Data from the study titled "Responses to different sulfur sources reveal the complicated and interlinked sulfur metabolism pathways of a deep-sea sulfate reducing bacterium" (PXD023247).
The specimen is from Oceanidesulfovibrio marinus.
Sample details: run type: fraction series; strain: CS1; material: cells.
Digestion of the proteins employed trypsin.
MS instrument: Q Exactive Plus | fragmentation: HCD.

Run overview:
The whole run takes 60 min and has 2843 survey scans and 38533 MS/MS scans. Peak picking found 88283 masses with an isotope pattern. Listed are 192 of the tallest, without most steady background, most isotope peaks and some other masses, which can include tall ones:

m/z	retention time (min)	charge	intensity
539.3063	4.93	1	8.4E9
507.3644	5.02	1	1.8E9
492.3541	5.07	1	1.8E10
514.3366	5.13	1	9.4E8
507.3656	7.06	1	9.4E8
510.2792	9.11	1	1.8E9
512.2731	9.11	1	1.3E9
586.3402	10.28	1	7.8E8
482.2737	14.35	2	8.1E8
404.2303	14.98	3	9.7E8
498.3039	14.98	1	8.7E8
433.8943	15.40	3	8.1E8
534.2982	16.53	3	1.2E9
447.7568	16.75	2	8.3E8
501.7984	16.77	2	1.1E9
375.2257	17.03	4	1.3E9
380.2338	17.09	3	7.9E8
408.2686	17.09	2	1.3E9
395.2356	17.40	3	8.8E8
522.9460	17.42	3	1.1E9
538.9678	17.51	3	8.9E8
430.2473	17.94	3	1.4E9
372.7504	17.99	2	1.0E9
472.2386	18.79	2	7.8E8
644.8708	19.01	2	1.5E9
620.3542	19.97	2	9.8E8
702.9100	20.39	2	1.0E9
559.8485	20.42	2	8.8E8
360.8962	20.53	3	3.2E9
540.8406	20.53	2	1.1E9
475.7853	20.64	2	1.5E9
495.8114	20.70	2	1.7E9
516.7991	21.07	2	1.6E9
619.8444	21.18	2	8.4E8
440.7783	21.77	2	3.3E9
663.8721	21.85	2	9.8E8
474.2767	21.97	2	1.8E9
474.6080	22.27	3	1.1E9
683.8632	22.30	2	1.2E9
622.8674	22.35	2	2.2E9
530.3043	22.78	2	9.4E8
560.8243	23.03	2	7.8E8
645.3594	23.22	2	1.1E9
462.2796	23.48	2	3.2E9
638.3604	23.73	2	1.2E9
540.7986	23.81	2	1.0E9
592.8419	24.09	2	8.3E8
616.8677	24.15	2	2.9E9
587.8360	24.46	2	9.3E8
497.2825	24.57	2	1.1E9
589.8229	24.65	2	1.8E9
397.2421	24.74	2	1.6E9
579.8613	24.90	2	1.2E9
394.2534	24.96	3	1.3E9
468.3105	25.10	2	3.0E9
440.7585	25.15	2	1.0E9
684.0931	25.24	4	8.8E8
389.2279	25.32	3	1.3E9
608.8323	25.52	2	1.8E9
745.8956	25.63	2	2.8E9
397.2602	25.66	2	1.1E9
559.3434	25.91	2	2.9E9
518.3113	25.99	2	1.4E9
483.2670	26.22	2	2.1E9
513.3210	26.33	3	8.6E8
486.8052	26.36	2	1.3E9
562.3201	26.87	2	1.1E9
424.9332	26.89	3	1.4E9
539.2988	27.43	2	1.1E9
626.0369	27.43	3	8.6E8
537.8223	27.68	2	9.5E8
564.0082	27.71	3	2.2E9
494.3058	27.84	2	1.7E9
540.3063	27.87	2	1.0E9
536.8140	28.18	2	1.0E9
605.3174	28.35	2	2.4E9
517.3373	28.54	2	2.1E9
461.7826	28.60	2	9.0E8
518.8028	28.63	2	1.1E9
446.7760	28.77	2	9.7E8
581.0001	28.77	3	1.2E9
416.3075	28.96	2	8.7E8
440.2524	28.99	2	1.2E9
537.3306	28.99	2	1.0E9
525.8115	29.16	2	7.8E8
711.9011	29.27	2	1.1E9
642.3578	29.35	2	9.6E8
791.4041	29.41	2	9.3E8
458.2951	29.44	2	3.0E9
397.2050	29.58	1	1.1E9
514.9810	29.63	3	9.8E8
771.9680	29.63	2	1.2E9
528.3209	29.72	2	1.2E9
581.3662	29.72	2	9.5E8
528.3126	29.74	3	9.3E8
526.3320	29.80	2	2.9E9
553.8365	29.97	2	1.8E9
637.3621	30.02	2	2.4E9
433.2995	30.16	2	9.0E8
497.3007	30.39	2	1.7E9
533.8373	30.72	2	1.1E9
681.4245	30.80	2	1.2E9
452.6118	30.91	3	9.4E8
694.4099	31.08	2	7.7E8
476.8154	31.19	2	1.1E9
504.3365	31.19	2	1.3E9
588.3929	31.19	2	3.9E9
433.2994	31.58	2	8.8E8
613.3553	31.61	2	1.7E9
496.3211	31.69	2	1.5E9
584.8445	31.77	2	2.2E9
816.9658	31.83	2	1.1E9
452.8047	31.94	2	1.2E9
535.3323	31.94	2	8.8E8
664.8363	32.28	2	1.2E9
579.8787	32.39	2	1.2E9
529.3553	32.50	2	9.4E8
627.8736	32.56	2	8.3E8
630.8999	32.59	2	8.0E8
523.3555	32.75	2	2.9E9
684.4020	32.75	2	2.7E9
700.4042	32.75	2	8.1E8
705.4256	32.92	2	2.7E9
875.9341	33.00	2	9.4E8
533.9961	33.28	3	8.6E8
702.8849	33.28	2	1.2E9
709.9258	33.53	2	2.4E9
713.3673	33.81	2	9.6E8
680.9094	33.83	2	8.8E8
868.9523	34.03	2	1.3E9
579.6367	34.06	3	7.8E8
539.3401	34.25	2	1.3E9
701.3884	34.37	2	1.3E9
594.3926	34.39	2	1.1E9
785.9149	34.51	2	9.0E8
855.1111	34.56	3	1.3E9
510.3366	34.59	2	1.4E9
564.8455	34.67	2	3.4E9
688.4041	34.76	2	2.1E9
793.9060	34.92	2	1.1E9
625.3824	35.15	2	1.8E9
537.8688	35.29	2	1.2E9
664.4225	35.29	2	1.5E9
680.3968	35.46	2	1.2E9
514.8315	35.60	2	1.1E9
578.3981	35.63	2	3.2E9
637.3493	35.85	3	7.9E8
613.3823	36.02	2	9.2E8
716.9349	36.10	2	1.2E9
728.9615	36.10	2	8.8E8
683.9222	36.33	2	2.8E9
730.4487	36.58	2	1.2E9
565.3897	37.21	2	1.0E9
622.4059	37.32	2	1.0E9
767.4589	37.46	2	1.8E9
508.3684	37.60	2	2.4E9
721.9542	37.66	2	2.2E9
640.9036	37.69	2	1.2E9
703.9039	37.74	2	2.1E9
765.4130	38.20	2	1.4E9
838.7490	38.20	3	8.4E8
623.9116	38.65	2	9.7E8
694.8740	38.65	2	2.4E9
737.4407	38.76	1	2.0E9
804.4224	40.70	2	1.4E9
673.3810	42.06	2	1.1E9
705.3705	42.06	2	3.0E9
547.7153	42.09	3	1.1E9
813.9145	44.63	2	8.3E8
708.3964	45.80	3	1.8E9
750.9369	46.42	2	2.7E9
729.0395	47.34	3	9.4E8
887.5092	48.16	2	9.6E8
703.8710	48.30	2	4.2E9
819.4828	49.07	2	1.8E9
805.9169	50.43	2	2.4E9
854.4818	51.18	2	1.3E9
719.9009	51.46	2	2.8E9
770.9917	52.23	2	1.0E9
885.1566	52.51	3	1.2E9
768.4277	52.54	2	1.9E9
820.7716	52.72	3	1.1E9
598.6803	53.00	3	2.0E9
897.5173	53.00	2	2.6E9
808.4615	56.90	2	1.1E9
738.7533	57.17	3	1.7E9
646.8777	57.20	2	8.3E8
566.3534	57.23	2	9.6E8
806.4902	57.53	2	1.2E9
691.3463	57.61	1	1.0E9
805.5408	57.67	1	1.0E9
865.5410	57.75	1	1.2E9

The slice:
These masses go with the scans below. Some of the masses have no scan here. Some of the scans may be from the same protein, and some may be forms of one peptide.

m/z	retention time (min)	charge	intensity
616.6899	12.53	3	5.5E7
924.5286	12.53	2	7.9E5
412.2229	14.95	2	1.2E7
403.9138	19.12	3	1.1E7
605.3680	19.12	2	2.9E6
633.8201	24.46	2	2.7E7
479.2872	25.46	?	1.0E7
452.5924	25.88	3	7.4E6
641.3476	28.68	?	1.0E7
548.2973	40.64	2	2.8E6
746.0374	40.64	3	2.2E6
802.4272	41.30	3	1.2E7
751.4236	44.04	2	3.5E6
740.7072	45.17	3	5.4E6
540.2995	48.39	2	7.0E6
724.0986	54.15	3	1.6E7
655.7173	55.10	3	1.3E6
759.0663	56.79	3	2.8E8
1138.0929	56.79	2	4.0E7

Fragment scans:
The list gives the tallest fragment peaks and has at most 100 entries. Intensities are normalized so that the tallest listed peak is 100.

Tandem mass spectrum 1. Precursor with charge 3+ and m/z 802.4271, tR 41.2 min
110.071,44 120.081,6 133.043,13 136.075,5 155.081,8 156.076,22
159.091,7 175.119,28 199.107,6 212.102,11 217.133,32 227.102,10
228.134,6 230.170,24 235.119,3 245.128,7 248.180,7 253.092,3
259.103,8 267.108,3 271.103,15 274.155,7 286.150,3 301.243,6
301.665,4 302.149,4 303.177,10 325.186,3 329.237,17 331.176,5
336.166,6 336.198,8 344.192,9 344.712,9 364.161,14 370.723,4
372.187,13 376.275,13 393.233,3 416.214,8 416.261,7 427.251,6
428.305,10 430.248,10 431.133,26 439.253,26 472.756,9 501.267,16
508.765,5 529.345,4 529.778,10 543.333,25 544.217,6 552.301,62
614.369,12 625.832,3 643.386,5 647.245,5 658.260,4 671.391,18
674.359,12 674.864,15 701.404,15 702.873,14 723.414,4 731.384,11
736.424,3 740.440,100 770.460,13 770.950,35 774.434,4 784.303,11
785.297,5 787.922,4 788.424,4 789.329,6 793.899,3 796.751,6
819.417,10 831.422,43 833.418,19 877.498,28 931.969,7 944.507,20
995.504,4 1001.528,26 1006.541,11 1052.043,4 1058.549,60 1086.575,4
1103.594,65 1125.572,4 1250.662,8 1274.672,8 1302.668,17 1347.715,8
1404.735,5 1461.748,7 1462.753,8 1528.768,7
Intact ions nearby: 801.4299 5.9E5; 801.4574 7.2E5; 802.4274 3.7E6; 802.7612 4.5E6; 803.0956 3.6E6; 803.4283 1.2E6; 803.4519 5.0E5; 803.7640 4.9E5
Interpreted peaks:
110.071  Imm-H
120.081  Imm-F
133.043  Imm-C(cam)
155.081  GP internal
175.119  y1
199.107  PE-28 internal
212.102  PN internal
217.133  PF-28 internal
227.102  PE internal
228.134  NL internal
230.170  tag ion
235.119  HP internal
245.128  PF internal
267.108  EH internal
286.150  y2-17
301.243  a1
302.149  GPF internal
303.177  y2
325.186  PNL internal
329.237  b1
364.161  PEH internal
370.723  y6^2
416.261  y3
428.305  b2
439.253  y7^2
529.345  y4
543.333  b3
552.301  y9^2
614.369  b4
625.832  y10^2
643.386  y5
671.391  b5
674.359  y11^2
674.864  y11^2 13C
702.873  y12^2
723.414  y6-17
731.384  y13^2
740.440  y6
787.922  y14^2
788.424  y14^2 13C
796.751  p-17^3
831.422  b6
833.418  b14^2
877.498  y7
931.969  y17^2
944.507  b7
995.504  b17^2
1001.528  b8
1006.541  y8
1052.043  b18^2
1058.549  b9
1086.575  y9-17
1103.594  y9
1250.662  y10
1274.672  a11
1302.668  b11
1347.715  y11
1404.735  y12
1461.748  y13
1462.753  y13 13C
1528.768  b13
Possible identities:
- [TMT6plex]-VVDAGC[Carbamidomethyl]LGGPFPEHPNLIQR	high, 99%
Protein: Nicotinate-nucleotide--dimethylbenzimidazole phosphoribosyltransferase (cobT, A0A6P1ZD86)

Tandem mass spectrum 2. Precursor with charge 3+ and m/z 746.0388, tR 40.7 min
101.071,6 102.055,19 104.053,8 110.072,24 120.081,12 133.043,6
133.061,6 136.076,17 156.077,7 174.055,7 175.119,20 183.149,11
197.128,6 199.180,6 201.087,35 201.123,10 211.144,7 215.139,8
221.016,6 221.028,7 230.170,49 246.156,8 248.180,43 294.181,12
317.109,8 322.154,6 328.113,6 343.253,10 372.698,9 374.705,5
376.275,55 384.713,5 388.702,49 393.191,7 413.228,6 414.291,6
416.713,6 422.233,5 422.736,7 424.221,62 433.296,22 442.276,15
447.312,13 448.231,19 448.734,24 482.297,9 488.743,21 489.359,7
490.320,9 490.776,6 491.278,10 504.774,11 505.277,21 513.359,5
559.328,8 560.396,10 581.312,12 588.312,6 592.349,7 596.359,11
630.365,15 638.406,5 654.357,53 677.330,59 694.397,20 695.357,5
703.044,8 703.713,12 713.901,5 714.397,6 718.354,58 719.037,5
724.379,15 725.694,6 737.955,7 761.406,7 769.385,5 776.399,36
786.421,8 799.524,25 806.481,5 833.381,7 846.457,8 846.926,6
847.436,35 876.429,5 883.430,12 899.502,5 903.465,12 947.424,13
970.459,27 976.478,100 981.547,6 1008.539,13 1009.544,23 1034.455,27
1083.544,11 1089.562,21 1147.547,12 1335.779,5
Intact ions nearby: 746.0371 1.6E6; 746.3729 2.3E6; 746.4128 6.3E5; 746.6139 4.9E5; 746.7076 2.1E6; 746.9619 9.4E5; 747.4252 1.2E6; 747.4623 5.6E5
Interpreted peaks:
102.055  Imm-E
104.053  Imm-M
175.119  y1
230.170  tag ion
317.109  SND internal
322.154  y2
328.113  DPD internal
393.191  y3
442.276  y4-64
654.357  y6-64
677.330  b5
718.354  y6
769.385  y7-64
776.399  b6
833.381  y7
847.436  b7
883.430  y8-64
947.424  y8
970.459  y9-64
976.478  b8
1034.455  y9
1083.544  y10-64
1089.562  b9
1147.547  y10
Possible identities:
- [TMT6plex]-SSASDVAEIISNDPDLAM[Oxidation]R	high, 99%
Protein: HDOD domain-containing protein (DQK91_14645, A0A6P1ZI06)

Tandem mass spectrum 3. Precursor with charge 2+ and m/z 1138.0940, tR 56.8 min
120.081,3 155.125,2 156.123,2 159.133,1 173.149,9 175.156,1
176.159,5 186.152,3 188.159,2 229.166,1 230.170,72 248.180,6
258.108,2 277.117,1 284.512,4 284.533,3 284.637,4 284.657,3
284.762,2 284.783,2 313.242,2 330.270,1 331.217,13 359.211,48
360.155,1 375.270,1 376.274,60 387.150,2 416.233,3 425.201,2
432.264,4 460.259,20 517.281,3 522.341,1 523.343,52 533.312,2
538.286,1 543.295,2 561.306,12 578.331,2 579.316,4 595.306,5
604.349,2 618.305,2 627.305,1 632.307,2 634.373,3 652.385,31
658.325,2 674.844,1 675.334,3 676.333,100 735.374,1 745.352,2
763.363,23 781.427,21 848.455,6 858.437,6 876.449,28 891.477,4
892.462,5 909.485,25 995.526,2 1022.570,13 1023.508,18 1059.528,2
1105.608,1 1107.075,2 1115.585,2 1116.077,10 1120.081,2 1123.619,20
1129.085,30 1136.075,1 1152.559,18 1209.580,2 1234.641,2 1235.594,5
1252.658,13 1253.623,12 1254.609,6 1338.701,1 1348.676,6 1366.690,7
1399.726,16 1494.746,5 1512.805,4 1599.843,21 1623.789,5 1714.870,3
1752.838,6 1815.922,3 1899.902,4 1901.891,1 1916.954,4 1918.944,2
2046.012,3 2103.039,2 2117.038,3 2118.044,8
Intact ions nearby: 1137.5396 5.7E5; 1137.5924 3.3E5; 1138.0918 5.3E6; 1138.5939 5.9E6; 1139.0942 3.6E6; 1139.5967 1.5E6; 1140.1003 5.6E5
Interpreted peaks:
120.081  Imm-F
230.170  tag ion
258.108  QE internal
277.117  FE internal
331.217  a1
359.211  b1
376.274  y1
387.150  QEE internal
432.264  a2
460.259  b2
523.343  y2
533.312  a3
543.295  b3-18
561.306  b3
634.373  y3-18
652.385  y3
658.325  b4-18
676.333  b4
735.374  a5
745.352  b5-18
763.363  b5
781.427  y4
848.455  a6
858.437  b6-18
876.449  b6
891.477  y5-18
892.462  y5-17
909.485  y5
995.526  a7
1022.570  y6
1023.508  b7
1105.608  y7-18
1123.619  y7
1129.085  p-18^2
1152.559  b8
1234.641  y8-18
1235.594  b9-18
1252.658  y8
1338.701  a10
1348.676  b10-18
1366.690  b10
1399.726  y9
1494.746  b11
1512.805  y10
1599.843  y11
1623.789  b12
1714.870  y12
1752.838  b13
1815.922  y13
1899.902  b14
1916.954  y14
Possible identities:
- [TMT6plex]-ETTDSLFETIQEEFK[TMT6plex]	high, 99%
Protein: Uncharacterized protein (E8L03_10545, A0ABX6NGD6)

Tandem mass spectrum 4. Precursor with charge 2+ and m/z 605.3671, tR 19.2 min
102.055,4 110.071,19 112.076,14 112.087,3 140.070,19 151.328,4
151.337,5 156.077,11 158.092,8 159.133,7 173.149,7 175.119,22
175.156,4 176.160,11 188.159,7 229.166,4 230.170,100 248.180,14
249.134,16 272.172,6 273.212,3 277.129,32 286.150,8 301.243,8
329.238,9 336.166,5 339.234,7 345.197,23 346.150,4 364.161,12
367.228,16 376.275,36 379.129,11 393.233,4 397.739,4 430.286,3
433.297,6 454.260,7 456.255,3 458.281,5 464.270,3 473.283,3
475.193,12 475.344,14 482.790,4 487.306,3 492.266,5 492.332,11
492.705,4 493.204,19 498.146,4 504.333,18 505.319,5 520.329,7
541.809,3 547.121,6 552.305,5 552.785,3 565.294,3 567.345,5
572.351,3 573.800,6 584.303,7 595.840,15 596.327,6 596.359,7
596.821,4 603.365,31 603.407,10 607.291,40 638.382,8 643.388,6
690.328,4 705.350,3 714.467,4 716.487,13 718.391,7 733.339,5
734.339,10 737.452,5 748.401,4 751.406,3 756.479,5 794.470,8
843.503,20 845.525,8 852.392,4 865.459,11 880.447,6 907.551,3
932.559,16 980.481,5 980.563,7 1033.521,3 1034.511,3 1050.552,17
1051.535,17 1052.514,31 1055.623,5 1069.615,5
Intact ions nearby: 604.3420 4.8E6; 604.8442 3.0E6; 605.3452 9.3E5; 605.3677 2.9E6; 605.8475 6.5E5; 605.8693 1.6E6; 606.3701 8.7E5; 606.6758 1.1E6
Interpreted peaks:
110.071  Imm-H
112.087  Imm-R-17
158.092  y1-17
175.119  y1
230.170  tag ion
286.150  y3-17
339.234  a1
367.228  b1
397.739  b6^2
454.260  b2
456.255  y5-17
473.283  y5
482.790  b8^2
567.345  b3
572.351  y6
596.359  p-18^2
638.382  b4
643.388  y7
737.452  b5
794.470  b6
843.503  y9
907.551  b7
Possible identities:
- [TMT6plex]-HSIAVGIGAR	high, 99%
Protein: HDOD domain-containing protein (DQK91_14645, A0A6P1ZI06)

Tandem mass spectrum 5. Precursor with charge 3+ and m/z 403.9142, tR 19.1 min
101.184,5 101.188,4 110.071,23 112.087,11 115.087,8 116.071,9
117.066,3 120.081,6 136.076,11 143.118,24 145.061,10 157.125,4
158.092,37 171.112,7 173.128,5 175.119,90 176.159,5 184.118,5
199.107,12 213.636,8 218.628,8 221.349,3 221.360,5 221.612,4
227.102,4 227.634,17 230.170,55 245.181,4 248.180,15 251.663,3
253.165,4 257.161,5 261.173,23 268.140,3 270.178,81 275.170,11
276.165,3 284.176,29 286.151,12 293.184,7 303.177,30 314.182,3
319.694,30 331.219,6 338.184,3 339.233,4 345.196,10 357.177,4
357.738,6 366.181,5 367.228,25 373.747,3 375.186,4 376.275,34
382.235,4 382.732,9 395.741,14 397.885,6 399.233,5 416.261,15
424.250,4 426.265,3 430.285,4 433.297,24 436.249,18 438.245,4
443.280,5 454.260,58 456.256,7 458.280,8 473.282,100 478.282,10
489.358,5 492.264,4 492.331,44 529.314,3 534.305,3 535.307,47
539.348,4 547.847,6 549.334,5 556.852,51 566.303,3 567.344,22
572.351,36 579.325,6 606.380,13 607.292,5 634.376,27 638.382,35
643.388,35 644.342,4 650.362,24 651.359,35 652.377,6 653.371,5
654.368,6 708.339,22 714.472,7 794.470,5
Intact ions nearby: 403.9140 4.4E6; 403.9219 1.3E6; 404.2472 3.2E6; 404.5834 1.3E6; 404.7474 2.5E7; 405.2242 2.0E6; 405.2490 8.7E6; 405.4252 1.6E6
Same neutral mass as scan 4, at another charge and at about the same time. Recurring here: scan 4's b2, b3, b4, b6, y1, y5, y6 and y7.
Interpreted peaks:
110.071  Imm-H
112.087  Imm-R-17
143.118  AV-28 internal
158.092  y1-17
171.112  AV internal
175.119  y1
184.118  b1^2
218.628  b2-18^2
227.634  b2^2
230.170  tag ion
270.178  VGI internal
275.170  b3-18^2
284.176  b3^2
286.151  y3-17
303.177  y3
319.694  b4^2
339.233  a1
367.228  b1
399.233  y4-17
416.261  y4
426.265  a2
436.249  b2-18
454.260  b2
456.256  y5-17
473.282  y5
539.348  a3
549.334  b3-18
567.344  b3
572.351  y6
638.382  b4
643.388  y7
794.470  b6
Possible identities:
- [TMT6plex]-HSIAVGIGAR	high, 99%
Protein: HDOD domain-containing protein (DQK91_14645, A0A6P1ZI06)

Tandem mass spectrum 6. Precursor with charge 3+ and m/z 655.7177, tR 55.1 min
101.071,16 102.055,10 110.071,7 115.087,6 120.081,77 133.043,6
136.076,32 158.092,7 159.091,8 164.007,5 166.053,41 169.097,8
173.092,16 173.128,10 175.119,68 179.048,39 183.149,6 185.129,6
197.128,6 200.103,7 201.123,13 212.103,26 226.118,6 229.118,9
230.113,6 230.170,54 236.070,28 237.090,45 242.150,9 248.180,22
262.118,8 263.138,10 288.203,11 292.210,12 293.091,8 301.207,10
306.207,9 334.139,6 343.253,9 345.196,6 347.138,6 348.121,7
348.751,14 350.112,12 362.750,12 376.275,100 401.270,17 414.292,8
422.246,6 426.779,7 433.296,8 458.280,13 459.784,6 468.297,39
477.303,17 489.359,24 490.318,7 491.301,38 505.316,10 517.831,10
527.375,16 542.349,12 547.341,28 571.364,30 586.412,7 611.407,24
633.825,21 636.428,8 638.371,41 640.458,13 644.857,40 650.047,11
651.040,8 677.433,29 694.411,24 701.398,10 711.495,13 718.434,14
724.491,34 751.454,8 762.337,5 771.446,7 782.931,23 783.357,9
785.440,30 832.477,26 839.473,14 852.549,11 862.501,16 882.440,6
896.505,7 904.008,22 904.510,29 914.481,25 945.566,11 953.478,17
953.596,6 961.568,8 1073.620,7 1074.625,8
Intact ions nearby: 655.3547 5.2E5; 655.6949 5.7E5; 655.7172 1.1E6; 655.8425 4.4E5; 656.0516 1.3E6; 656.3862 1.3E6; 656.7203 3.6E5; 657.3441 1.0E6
Interpreted peaks:
101.071  Imm-Q
102.055  Imm-E
136.076  Imm-Y
230.170  tag ion
343.253  b1
376.275  y1
433.296  y2
490.318  y3
547.341  y4
771.446  b5
Possible identities:
- [TMT6plex]-LEDLAAQLYAVGGGK[TMT6plex] picked at isotope +2	very low, 30%
- another sequence or form	medium, 70%
Protein: Nicotinate-nucleotide--dimethylbenzimidazole phosphoribosyltransferase (cobT, A0A6P1ZD86), if the peptide is right

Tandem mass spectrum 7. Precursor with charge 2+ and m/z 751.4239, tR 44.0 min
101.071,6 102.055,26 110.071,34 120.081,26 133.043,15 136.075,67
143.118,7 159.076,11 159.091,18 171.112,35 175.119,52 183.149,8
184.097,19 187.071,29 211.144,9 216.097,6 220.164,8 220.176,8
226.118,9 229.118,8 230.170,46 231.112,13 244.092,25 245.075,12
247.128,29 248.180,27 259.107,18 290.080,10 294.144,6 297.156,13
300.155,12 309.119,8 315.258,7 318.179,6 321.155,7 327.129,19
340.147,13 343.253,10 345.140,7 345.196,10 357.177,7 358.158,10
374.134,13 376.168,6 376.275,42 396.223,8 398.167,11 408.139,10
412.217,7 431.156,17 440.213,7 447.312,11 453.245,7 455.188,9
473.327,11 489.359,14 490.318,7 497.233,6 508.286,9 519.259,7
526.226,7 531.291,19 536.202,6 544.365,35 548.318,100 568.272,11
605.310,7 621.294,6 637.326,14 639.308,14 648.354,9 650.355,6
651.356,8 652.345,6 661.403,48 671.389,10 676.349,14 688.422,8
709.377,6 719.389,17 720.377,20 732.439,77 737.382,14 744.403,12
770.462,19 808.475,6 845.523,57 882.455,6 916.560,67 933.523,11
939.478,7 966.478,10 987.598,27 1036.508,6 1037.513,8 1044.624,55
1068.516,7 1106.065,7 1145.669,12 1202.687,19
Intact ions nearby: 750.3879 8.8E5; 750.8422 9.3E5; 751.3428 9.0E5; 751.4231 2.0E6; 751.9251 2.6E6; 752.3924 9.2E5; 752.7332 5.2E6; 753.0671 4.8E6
Interpreted peaks:
102.055  Imm-E
136.075  Imm-Y
143.118  a2
159.076  GT internal
171.112  b2
175.119  y1
183.149  LP-28 internal
187.071  GE internal
211.144  LP internal
216.097  GTG internal
244.092  GEG internal
300.155  b3
321.155  y2-17
345.140  GEGT internal
357.177  b4
440.213  b5-18
497.233  b6-18
531.291  y4-17
548.318  y4
568.272  b7-18
639.308  b8-18
661.403  y5
732.439  y6
845.523  y7
916.560  y8
987.598  y9
1044.624  y10
1145.669  y11
1202.687  y12
Possible identities:
- LGEGTGAALALPLYR	high, 99%
Protein: Nicotinate-nucleotide--dimethylbenzimidazole phosphoribosyltransferase (cobT, A0A6P1ZD86)

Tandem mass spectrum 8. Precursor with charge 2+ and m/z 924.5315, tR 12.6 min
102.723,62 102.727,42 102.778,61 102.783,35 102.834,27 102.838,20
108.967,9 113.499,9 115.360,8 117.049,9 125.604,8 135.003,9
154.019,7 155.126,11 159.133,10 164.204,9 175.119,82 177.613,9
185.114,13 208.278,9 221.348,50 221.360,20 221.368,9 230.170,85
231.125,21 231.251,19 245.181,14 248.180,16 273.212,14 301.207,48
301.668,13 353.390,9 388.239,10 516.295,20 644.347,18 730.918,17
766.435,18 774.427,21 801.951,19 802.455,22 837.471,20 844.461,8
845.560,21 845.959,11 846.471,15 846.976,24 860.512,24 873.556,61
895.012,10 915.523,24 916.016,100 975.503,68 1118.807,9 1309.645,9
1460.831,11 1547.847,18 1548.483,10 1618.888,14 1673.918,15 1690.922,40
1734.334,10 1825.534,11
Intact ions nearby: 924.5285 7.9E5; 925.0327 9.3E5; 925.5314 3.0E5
Interpreted peaks:
175.119  y1
230.170  tag ion
273.212  a1
301.207  b1
388.239  b2
516.295  b3
644.347  y6
730.918  b9^2
766.435  b10^2
774.427  y12^2
801.951  b11^2
802.455  b11^2 13C
837.471  b12^2
845.560  a4
873.556  b4
915.523  p-18^2
916.016  p-17^2
975.503  y9
1460.831  b9
1547.847  y12
Possible identities:
- [TMT6plex]-ASQK[TMT6plex]PAYQQAAAR	high, 99%
Protein: Nicotinate-nucleotide--dimethylbenzimidazole phosphoribosyltransferase (cobT, A0A6P1ZD86)

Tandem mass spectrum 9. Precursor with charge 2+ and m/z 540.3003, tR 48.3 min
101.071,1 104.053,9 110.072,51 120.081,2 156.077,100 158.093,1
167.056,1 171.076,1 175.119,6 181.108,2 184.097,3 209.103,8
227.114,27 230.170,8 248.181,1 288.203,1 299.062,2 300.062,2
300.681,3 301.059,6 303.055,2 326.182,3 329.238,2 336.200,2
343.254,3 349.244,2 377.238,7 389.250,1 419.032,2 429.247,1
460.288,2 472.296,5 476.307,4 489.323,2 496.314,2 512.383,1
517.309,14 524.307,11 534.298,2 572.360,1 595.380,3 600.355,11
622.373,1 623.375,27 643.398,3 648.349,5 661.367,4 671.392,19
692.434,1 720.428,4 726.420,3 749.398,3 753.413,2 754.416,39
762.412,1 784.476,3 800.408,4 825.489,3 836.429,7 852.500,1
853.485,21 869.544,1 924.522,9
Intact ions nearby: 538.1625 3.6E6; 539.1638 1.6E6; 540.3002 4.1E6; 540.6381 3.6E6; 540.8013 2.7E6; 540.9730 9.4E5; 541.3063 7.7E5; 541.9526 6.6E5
Interpreted peaks:
104.053  Imm-M
110.072  Imm-H
120.081  Imm-F
156.077  y1
209.103  y2-18
227.114  y2
230.170  tag ion
326.182  y3
349.244  a1
377.238  b1
496.314  a2
524.307  b2
595.380  a3
623.375  b3
726.420  a4
754.416  b4
825.489  a5
853.485  b5
924.522  b6
Possible identities:
- [TMT6plex]-FFVMVAH	high, 98%
Protein: Nicotinate-nucleotide--dimethylbenzimidazole phosphoribosyltransferase (cobT, A0A6P1ZD86)

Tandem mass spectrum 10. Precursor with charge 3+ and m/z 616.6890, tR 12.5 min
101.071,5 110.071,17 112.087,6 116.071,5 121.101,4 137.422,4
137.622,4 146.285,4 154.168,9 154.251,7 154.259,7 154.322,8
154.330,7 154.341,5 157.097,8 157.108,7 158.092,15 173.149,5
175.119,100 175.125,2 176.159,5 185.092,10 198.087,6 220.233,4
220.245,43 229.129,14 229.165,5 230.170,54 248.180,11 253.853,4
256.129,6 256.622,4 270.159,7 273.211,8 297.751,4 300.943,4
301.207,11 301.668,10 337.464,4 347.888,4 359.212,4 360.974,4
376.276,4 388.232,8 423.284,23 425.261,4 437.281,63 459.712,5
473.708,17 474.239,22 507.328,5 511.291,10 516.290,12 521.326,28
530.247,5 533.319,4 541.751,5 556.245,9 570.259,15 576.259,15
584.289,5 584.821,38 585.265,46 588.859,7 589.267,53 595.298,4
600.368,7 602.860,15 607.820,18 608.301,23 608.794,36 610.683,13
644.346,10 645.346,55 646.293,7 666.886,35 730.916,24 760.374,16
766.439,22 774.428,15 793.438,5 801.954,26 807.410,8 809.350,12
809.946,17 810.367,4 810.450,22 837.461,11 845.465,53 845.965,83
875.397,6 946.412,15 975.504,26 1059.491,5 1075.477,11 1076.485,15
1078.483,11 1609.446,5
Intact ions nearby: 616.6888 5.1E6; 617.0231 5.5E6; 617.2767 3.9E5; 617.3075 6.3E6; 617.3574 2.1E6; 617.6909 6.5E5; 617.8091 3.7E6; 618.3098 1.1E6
Same neutral mass as scan 8, at another charge and at about the same time. Recurring here: scan 8's b1, b9^2, b10^2, b11^2, y1, y6, y9 and y12^2.
Interpreted peaks:
101.071  Imm-Q
112.087  Imm-R-17
157.108  y1-18
158.092  y1-17
175.119  y1
229.129  y2-17
230.170  tag ion
273.211  a1
301.207  b1
437.281  b4^2
521.326  b6^2
602.860  b7^2
610.683  p-18^3
644.346  y6
666.886  b8^2
730.916  b9^2
766.439  b10^2
774.428  y12^2
793.438  b11-17^2
801.954  b11^2
807.410  y7
975.504  y9
Possible identities:
- [TMT6plex]-ASQK[TMT6plex]PAYQQAAAR	high, 99%
Protein: Nicotinate-nucleotide--dimethylbenzimidazole phosphoribosyltransferase (cobT, A0A6P1ZD86)
Likely also present: [TMT6plex]-EDDGYHLR, 2+, precursor 617.31. Ions: y3 425.261, b2 474.239, b3 589.267, y5 645.346, y6 760.374, b5 809.350, y7 875.397, b6 946.412, b7 1059.491

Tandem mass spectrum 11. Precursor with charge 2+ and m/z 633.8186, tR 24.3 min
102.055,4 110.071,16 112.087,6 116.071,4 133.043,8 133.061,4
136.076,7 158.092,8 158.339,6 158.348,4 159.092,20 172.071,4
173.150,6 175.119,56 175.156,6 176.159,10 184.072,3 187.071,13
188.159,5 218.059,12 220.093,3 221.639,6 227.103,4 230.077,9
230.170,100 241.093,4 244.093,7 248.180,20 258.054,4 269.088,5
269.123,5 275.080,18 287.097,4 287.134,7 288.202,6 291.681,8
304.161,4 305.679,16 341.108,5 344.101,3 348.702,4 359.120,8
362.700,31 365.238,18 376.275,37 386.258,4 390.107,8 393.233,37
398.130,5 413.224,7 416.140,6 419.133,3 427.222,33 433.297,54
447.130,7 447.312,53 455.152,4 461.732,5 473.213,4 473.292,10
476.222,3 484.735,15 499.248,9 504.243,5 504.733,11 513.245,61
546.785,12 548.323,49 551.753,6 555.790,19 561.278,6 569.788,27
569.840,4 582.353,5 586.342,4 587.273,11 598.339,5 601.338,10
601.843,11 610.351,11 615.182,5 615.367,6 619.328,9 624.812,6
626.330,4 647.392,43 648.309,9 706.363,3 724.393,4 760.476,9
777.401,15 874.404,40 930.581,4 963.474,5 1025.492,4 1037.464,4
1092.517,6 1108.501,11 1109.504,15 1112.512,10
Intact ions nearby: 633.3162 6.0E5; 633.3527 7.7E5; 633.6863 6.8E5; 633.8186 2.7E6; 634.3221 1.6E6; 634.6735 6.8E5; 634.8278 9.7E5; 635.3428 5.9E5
Interpreted peaks:
102.055  Imm-E
112.087  Imm-R-17
136.076  Imm-Y
158.092  y1-17
159.092  Imm-W
175.119  y1
230.170  tag ion
287.134  y2-17
304.161  y2
365.238  a1
393.233  b1
473.213  y3-17
561.278  y4
619.328  b3
624.812  p-18^2
648.309  y5
706.363  b4
777.401  b5
874.404  y7
963.474  b6
1092.517  b7
Possible identities:
- [TMT6plex]-YPESAWER	high, 99%
Protein: HDOD domain-containing protein (DQK91_14645, A0A6P1ZI06)

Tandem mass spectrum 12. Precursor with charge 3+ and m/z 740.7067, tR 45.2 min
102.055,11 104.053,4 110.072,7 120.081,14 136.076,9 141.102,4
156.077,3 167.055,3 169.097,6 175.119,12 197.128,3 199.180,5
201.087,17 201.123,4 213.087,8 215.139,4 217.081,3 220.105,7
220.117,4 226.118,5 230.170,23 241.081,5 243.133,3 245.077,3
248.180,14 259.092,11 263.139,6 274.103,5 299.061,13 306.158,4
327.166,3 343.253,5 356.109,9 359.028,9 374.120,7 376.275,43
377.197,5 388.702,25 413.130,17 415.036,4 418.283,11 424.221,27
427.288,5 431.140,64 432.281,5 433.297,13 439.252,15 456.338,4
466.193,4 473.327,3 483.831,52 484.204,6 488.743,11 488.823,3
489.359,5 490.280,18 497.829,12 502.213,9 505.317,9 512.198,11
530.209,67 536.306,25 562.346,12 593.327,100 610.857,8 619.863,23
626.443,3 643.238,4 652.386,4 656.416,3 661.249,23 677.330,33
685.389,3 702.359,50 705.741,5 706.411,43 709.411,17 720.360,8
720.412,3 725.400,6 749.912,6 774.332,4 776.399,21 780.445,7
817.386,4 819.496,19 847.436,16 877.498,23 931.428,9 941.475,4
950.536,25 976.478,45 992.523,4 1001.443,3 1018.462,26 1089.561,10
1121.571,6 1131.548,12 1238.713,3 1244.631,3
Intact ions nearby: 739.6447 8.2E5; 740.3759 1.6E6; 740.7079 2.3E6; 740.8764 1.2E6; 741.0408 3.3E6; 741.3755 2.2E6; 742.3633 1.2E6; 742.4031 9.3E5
Relative to scan 2, the neutral mass is about 16.00 Da lighter. The peaks in common include that scan's b5, b6, b7, b8, b9 and y1. Shifted by that mass: scan 2's y2 to 306.158, y3 to 377.197, y6 to 702.359, y7 to 817.386, y8 to 931.428.
Interpreted peaks:
102.055  Imm-E
104.053  Imm-M
175.119  y1
230.170  tag ion
274.103  ASD internal
306.158  y2
377.197  y3
490.280  y4
677.330  b5
702.359  y6
776.399  b6
817.386  y7
847.436  b7
931.428  y8
976.478  b8
1001.443  y9-17
1018.462  y9
1089.561  b9
1131.548  y10
1244.631  y11
Possible identities:
- [TMT6plex]-SSASDVAEIISNDPDLAMR	high, 99%
Protein: HDOD domain-containing protein (DQK91_14645, A0A6P1ZI06)

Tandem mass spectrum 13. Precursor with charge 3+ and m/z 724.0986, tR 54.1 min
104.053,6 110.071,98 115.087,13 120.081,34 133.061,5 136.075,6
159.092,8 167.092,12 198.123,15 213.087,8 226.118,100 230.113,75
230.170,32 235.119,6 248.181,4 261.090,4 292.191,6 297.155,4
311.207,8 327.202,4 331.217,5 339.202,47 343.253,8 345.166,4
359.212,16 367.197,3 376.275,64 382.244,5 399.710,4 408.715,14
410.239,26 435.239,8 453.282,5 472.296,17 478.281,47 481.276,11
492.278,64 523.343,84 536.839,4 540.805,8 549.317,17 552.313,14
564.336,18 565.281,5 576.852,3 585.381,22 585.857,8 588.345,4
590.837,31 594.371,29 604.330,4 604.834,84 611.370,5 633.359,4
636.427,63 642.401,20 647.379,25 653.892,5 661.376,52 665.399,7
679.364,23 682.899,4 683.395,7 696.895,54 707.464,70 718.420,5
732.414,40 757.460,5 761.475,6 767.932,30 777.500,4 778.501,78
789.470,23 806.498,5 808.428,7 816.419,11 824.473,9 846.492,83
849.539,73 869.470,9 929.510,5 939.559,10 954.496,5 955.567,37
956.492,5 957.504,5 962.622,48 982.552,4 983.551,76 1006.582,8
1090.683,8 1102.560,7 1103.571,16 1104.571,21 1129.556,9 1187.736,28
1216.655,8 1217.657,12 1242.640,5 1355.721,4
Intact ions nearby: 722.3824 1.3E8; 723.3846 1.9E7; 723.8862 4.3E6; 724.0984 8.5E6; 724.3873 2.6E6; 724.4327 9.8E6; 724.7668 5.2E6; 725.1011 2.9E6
Interpreted peaks:
110.071  Imm-H
120.081  Imm-F
198.123  PQ-28 internal
226.118  PQ internal
230.170  tag ion
235.119  HP internal
327.202  LAAA internal
331.217  a1
339.202  PQL internal
359.212  b1
376.275  y1
410.239  PQLA internal
472.296  b2
481.276  PQLAA internal
492.278  b7^2
523.343  y2
540.805  b8^2
552.313  PQLAAA internal
585.381  b3
585.857  y9-17^2
594.371  y9^2
604.834  b9^2
636.427  y3
642.401  b4
661.376  b10^2
682.899  y11-17^2
696.895  b11^2
707.464  y4
718.420  p-17^3
732.414  b12^2
761.475  y5-17
767.932  b13^2
778.501  y5
789.470  b5
824.473  b14^2
846.492  b6
849.539  y6
962.622  y7
983.551  b7
1090.683  y8
1187.736  y9
Possible identities:
- [TMT6plex]-ELLGFGHPQLAAALFK[TMT6plex]	high, 99%
Protein: HDOD domain-containing protein (DQK91_14645, A0A6P1ZI06)

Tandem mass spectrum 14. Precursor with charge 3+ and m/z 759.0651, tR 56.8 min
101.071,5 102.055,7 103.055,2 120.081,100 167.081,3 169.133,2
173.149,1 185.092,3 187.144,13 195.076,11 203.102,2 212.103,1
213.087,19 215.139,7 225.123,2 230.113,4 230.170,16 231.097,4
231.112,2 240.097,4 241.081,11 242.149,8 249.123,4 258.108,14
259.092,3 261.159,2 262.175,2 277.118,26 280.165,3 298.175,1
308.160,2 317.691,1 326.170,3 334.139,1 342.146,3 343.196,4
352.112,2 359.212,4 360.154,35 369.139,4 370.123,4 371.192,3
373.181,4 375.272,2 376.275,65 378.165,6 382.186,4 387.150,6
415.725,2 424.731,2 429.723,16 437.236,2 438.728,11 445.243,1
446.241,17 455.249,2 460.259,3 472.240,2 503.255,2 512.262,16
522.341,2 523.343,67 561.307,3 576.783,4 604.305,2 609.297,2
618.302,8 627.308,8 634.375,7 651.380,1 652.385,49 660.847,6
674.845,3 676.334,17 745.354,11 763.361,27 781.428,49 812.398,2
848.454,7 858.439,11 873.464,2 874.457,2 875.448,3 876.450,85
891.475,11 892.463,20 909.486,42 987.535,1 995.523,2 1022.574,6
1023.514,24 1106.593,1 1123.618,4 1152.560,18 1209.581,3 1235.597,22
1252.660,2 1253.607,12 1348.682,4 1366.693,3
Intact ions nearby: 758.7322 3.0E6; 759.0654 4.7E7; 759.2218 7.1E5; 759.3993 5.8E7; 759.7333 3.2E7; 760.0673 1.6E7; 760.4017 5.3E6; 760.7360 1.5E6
The same neutral mass as scan 3, at another charge and at about the same time. Recurring here: scan 3's y1, y2, y3, y4, y5, y6, y7 and y8.
Interpreted peaks:
101.071  Imm-Q
102.055  Imm-E
120.081  Imm-F
185.092  TT-18 internal
187.144  TI-28 internal
203.102  TT internal
213.087  ET-18 internal
215.139  TI internal
230.113  QE-28 internal
230.170  tag ion
231.097  ET internal
240.097  QE-18 internal
241.081  EE-18 internal
242.149  IQ internal
249.123  FE-28 internal
258.108  QE internal
259.092  EE internal
261.159  LF internal
262.175  y2^2
277.118  FE internal
317.691  y3-18^2
343.196  TIQ internal
359.212  b1
360.154  FET-18 internal
369.139  QEE-18 internal
371.192  IQE internal
376.275  y1
378.165  FET internal
387.150  QEE internal
446.241  y5-18^2
455.249  y5^2
460.259  b2
472.240  ETIQ internal
523.343  y2
561.307  b3
634.375  y3-18
652.385  y3
676.334  b4
745.354  b5-18
763.361  b5
781.428  y4
848.454  a6
858.439  b6-18
876.450  b6
891.475  y5-18
892.463  y5-17
909.486  y5
995.523  a7
1022.574  y6
1023.514  b7
1106.593  y7-17
1123.618  y7
1152.560  b8
1235.597  b9-18
1252.660  y8
1253.607  b9
1348.682  b10-18
1366.693  b10
Possible identities:
- [TMT6plex]-ETTDSLFETIQEEFK[TMT6plex]	high, 99%
Protein: Uncharacterized protein (E8L03_10545, A0ABX6NGD6)

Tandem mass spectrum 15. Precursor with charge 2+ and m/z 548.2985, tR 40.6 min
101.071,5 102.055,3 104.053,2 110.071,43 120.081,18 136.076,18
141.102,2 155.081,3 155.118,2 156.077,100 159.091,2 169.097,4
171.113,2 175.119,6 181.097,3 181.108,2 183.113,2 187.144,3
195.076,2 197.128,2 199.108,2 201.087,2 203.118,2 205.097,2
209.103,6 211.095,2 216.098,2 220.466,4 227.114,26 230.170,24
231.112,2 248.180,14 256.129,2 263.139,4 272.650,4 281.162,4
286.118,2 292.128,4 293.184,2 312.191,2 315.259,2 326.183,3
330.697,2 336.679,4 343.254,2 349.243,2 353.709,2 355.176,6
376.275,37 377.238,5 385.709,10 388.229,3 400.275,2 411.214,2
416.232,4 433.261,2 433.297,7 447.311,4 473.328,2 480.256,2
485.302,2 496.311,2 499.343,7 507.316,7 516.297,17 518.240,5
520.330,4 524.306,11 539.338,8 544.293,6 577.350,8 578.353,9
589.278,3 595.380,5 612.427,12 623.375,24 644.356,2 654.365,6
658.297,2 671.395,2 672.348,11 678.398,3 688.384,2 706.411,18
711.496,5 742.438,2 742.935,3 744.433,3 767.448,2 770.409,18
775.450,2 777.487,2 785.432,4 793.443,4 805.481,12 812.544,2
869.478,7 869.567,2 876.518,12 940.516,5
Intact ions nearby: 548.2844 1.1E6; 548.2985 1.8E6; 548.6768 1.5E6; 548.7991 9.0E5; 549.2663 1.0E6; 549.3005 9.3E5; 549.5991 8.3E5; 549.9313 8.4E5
Against scan 9, the neutral mass is about 16.00 Da heavier. The peaks in common include that scan's b1, b2, b3, y1, y2 and y3. Moved by the same mass: that scan's b4 to 770.409, b5 to 869.478, b6 to 940.516.
Interpreted peaks:
104.053  Imm-M
110.071  Imm-H
120.081  Imm-F
156.077  y1
209.103  y2-18
227.114  y2
230.170  tag ion
326.183  y3
349.243  a1
377.238  b1
496.311  a2
516.297  p-64^2
524.306  b2
595.380  a3
623.375  b3
706.411  b4-64
770.409  b4
805.481  b5-64
869.478  b5
876.518  b6-64
940.516  b6
Possible identities:
- [TMT6plex]-FFVM[Oxidation]VAH	high, 99%
Protein: Nicotinate-nucleotide--dimethylbenzimidazole phosphoribosyltransferase (cobT, A0A6P1ZD86)

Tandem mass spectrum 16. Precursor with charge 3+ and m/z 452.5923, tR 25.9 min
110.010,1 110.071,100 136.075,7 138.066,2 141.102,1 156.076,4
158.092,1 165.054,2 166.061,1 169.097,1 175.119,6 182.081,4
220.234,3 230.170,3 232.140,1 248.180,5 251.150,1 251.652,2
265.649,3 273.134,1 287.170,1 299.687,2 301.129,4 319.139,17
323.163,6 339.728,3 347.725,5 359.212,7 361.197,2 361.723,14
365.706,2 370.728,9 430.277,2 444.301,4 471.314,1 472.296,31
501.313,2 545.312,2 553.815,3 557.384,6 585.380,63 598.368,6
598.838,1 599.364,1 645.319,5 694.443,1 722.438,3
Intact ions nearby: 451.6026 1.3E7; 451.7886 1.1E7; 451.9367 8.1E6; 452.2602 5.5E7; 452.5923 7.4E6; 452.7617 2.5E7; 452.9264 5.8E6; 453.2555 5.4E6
Interpreted peaks:
110.071  Imm-H
136.075  Imm-Y
158.092  y1-17
175.119  y1
230.170  tag ion
265.649  b2^2
299.687  y6^2
323.163  b3^2
430.277  y4
501.313  y5
598.368  y6
645.319  b3
Possible identities:
- [TMT6plex]-YHDIPALAAR	high, 99%
Protein: Polysaccharide biosynthesis enzyme WcbI domain-containing protein (DQK91_13540, A0A6P1ZF98)

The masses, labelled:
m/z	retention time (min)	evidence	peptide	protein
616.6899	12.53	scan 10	[TMT6plex]-ASQK[TMT6plex]PAYQQAAAR	cobT
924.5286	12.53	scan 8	[TMT6plex]-ASQK[TMT6plex]PAYQQAAAR	cobT
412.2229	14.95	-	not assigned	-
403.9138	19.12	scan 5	[TMT6plex]-HSIAVGIGAR	HDOD domain-containing protein (A0A6P1ZI06)
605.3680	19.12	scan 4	[TMT6plex]-HSIAVGIGAR	HDOD domain-containing protein (A0A6P1ZI06)
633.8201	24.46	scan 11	[TMT6plex]-YPESAWER	HDOD domain-containing protein (A0A6P1ZI06)
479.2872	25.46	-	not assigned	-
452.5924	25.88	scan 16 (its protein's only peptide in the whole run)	[TMT6plex]-YHDIPALAAR	Polysaccharide biosynthesis enzyme WcbI domain-containing protein (A0A6P1ZF98) (rests on one peptide)
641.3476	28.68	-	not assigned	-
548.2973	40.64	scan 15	[TMT6plex]-FFVM[Oxidation]VAH	cobT
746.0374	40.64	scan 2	[TMT6plex]-SSASDVAEIISNDPDLAM[Oxidation]R	HDOD domain-containing protein (A0A6P1ZI06)
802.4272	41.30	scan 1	[TMT6plex]-VVDAGC[Carbamidomethyl]LGGPFPEHPNLIQR	cobT
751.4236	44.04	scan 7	LGEGTGAALALPLYR	cobT
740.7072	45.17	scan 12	[TMT6plex]-SSASDVAEIISNDPDLAMR	HDOD domain-containing protein (A0A6P1ZI06)
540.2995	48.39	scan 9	[TMT6plex]-FFVMVAH	cobT
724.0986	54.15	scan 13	[TMT6plex]-ELLGFGHPQLAAALFK[TMT6plex]	HDOD domain-containing protein (A0A6P1ZI06)
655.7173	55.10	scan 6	[TMT6plex]-LEDLAAQLYAVGGGK[TMT6plex] picked at isotope +2 (only a guess)	cobT, if the peptide is right
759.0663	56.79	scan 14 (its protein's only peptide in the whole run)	[TMT6plex]-ETTDSLFETIQEEFK[TMT6plex]	Uncharacterized protein (A0ABX6NGD6) (rests on one peptide)
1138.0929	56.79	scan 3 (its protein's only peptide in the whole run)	[TMT6plex]-ETTDSLFETIQEEFK[TMT6plex]	Uncharacterized protein (A0ABX6NGD6) (rests on one peptide)

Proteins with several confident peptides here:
- Scans 1, 7, 8, 9, 10 and 15: 4 peptides of Nicotinate-nucleotide--dimethylbenzimidazole phosphoribosyltransferase (cobT, A0A6P1ZD86). These scans cover residues 2-14, 119-138, 295-301 and 327-341 of its 361 residues. Scan 6 may belong here too.
- Scans 2, 4, 5, 11, 12 and 13: 4 peptides of HDOD domain-containing protein (DQK91_14645, A0A6P1ZI06). These scans cover residues 210-228, 288-297, 353-368 and 421-428 of its 458 residues.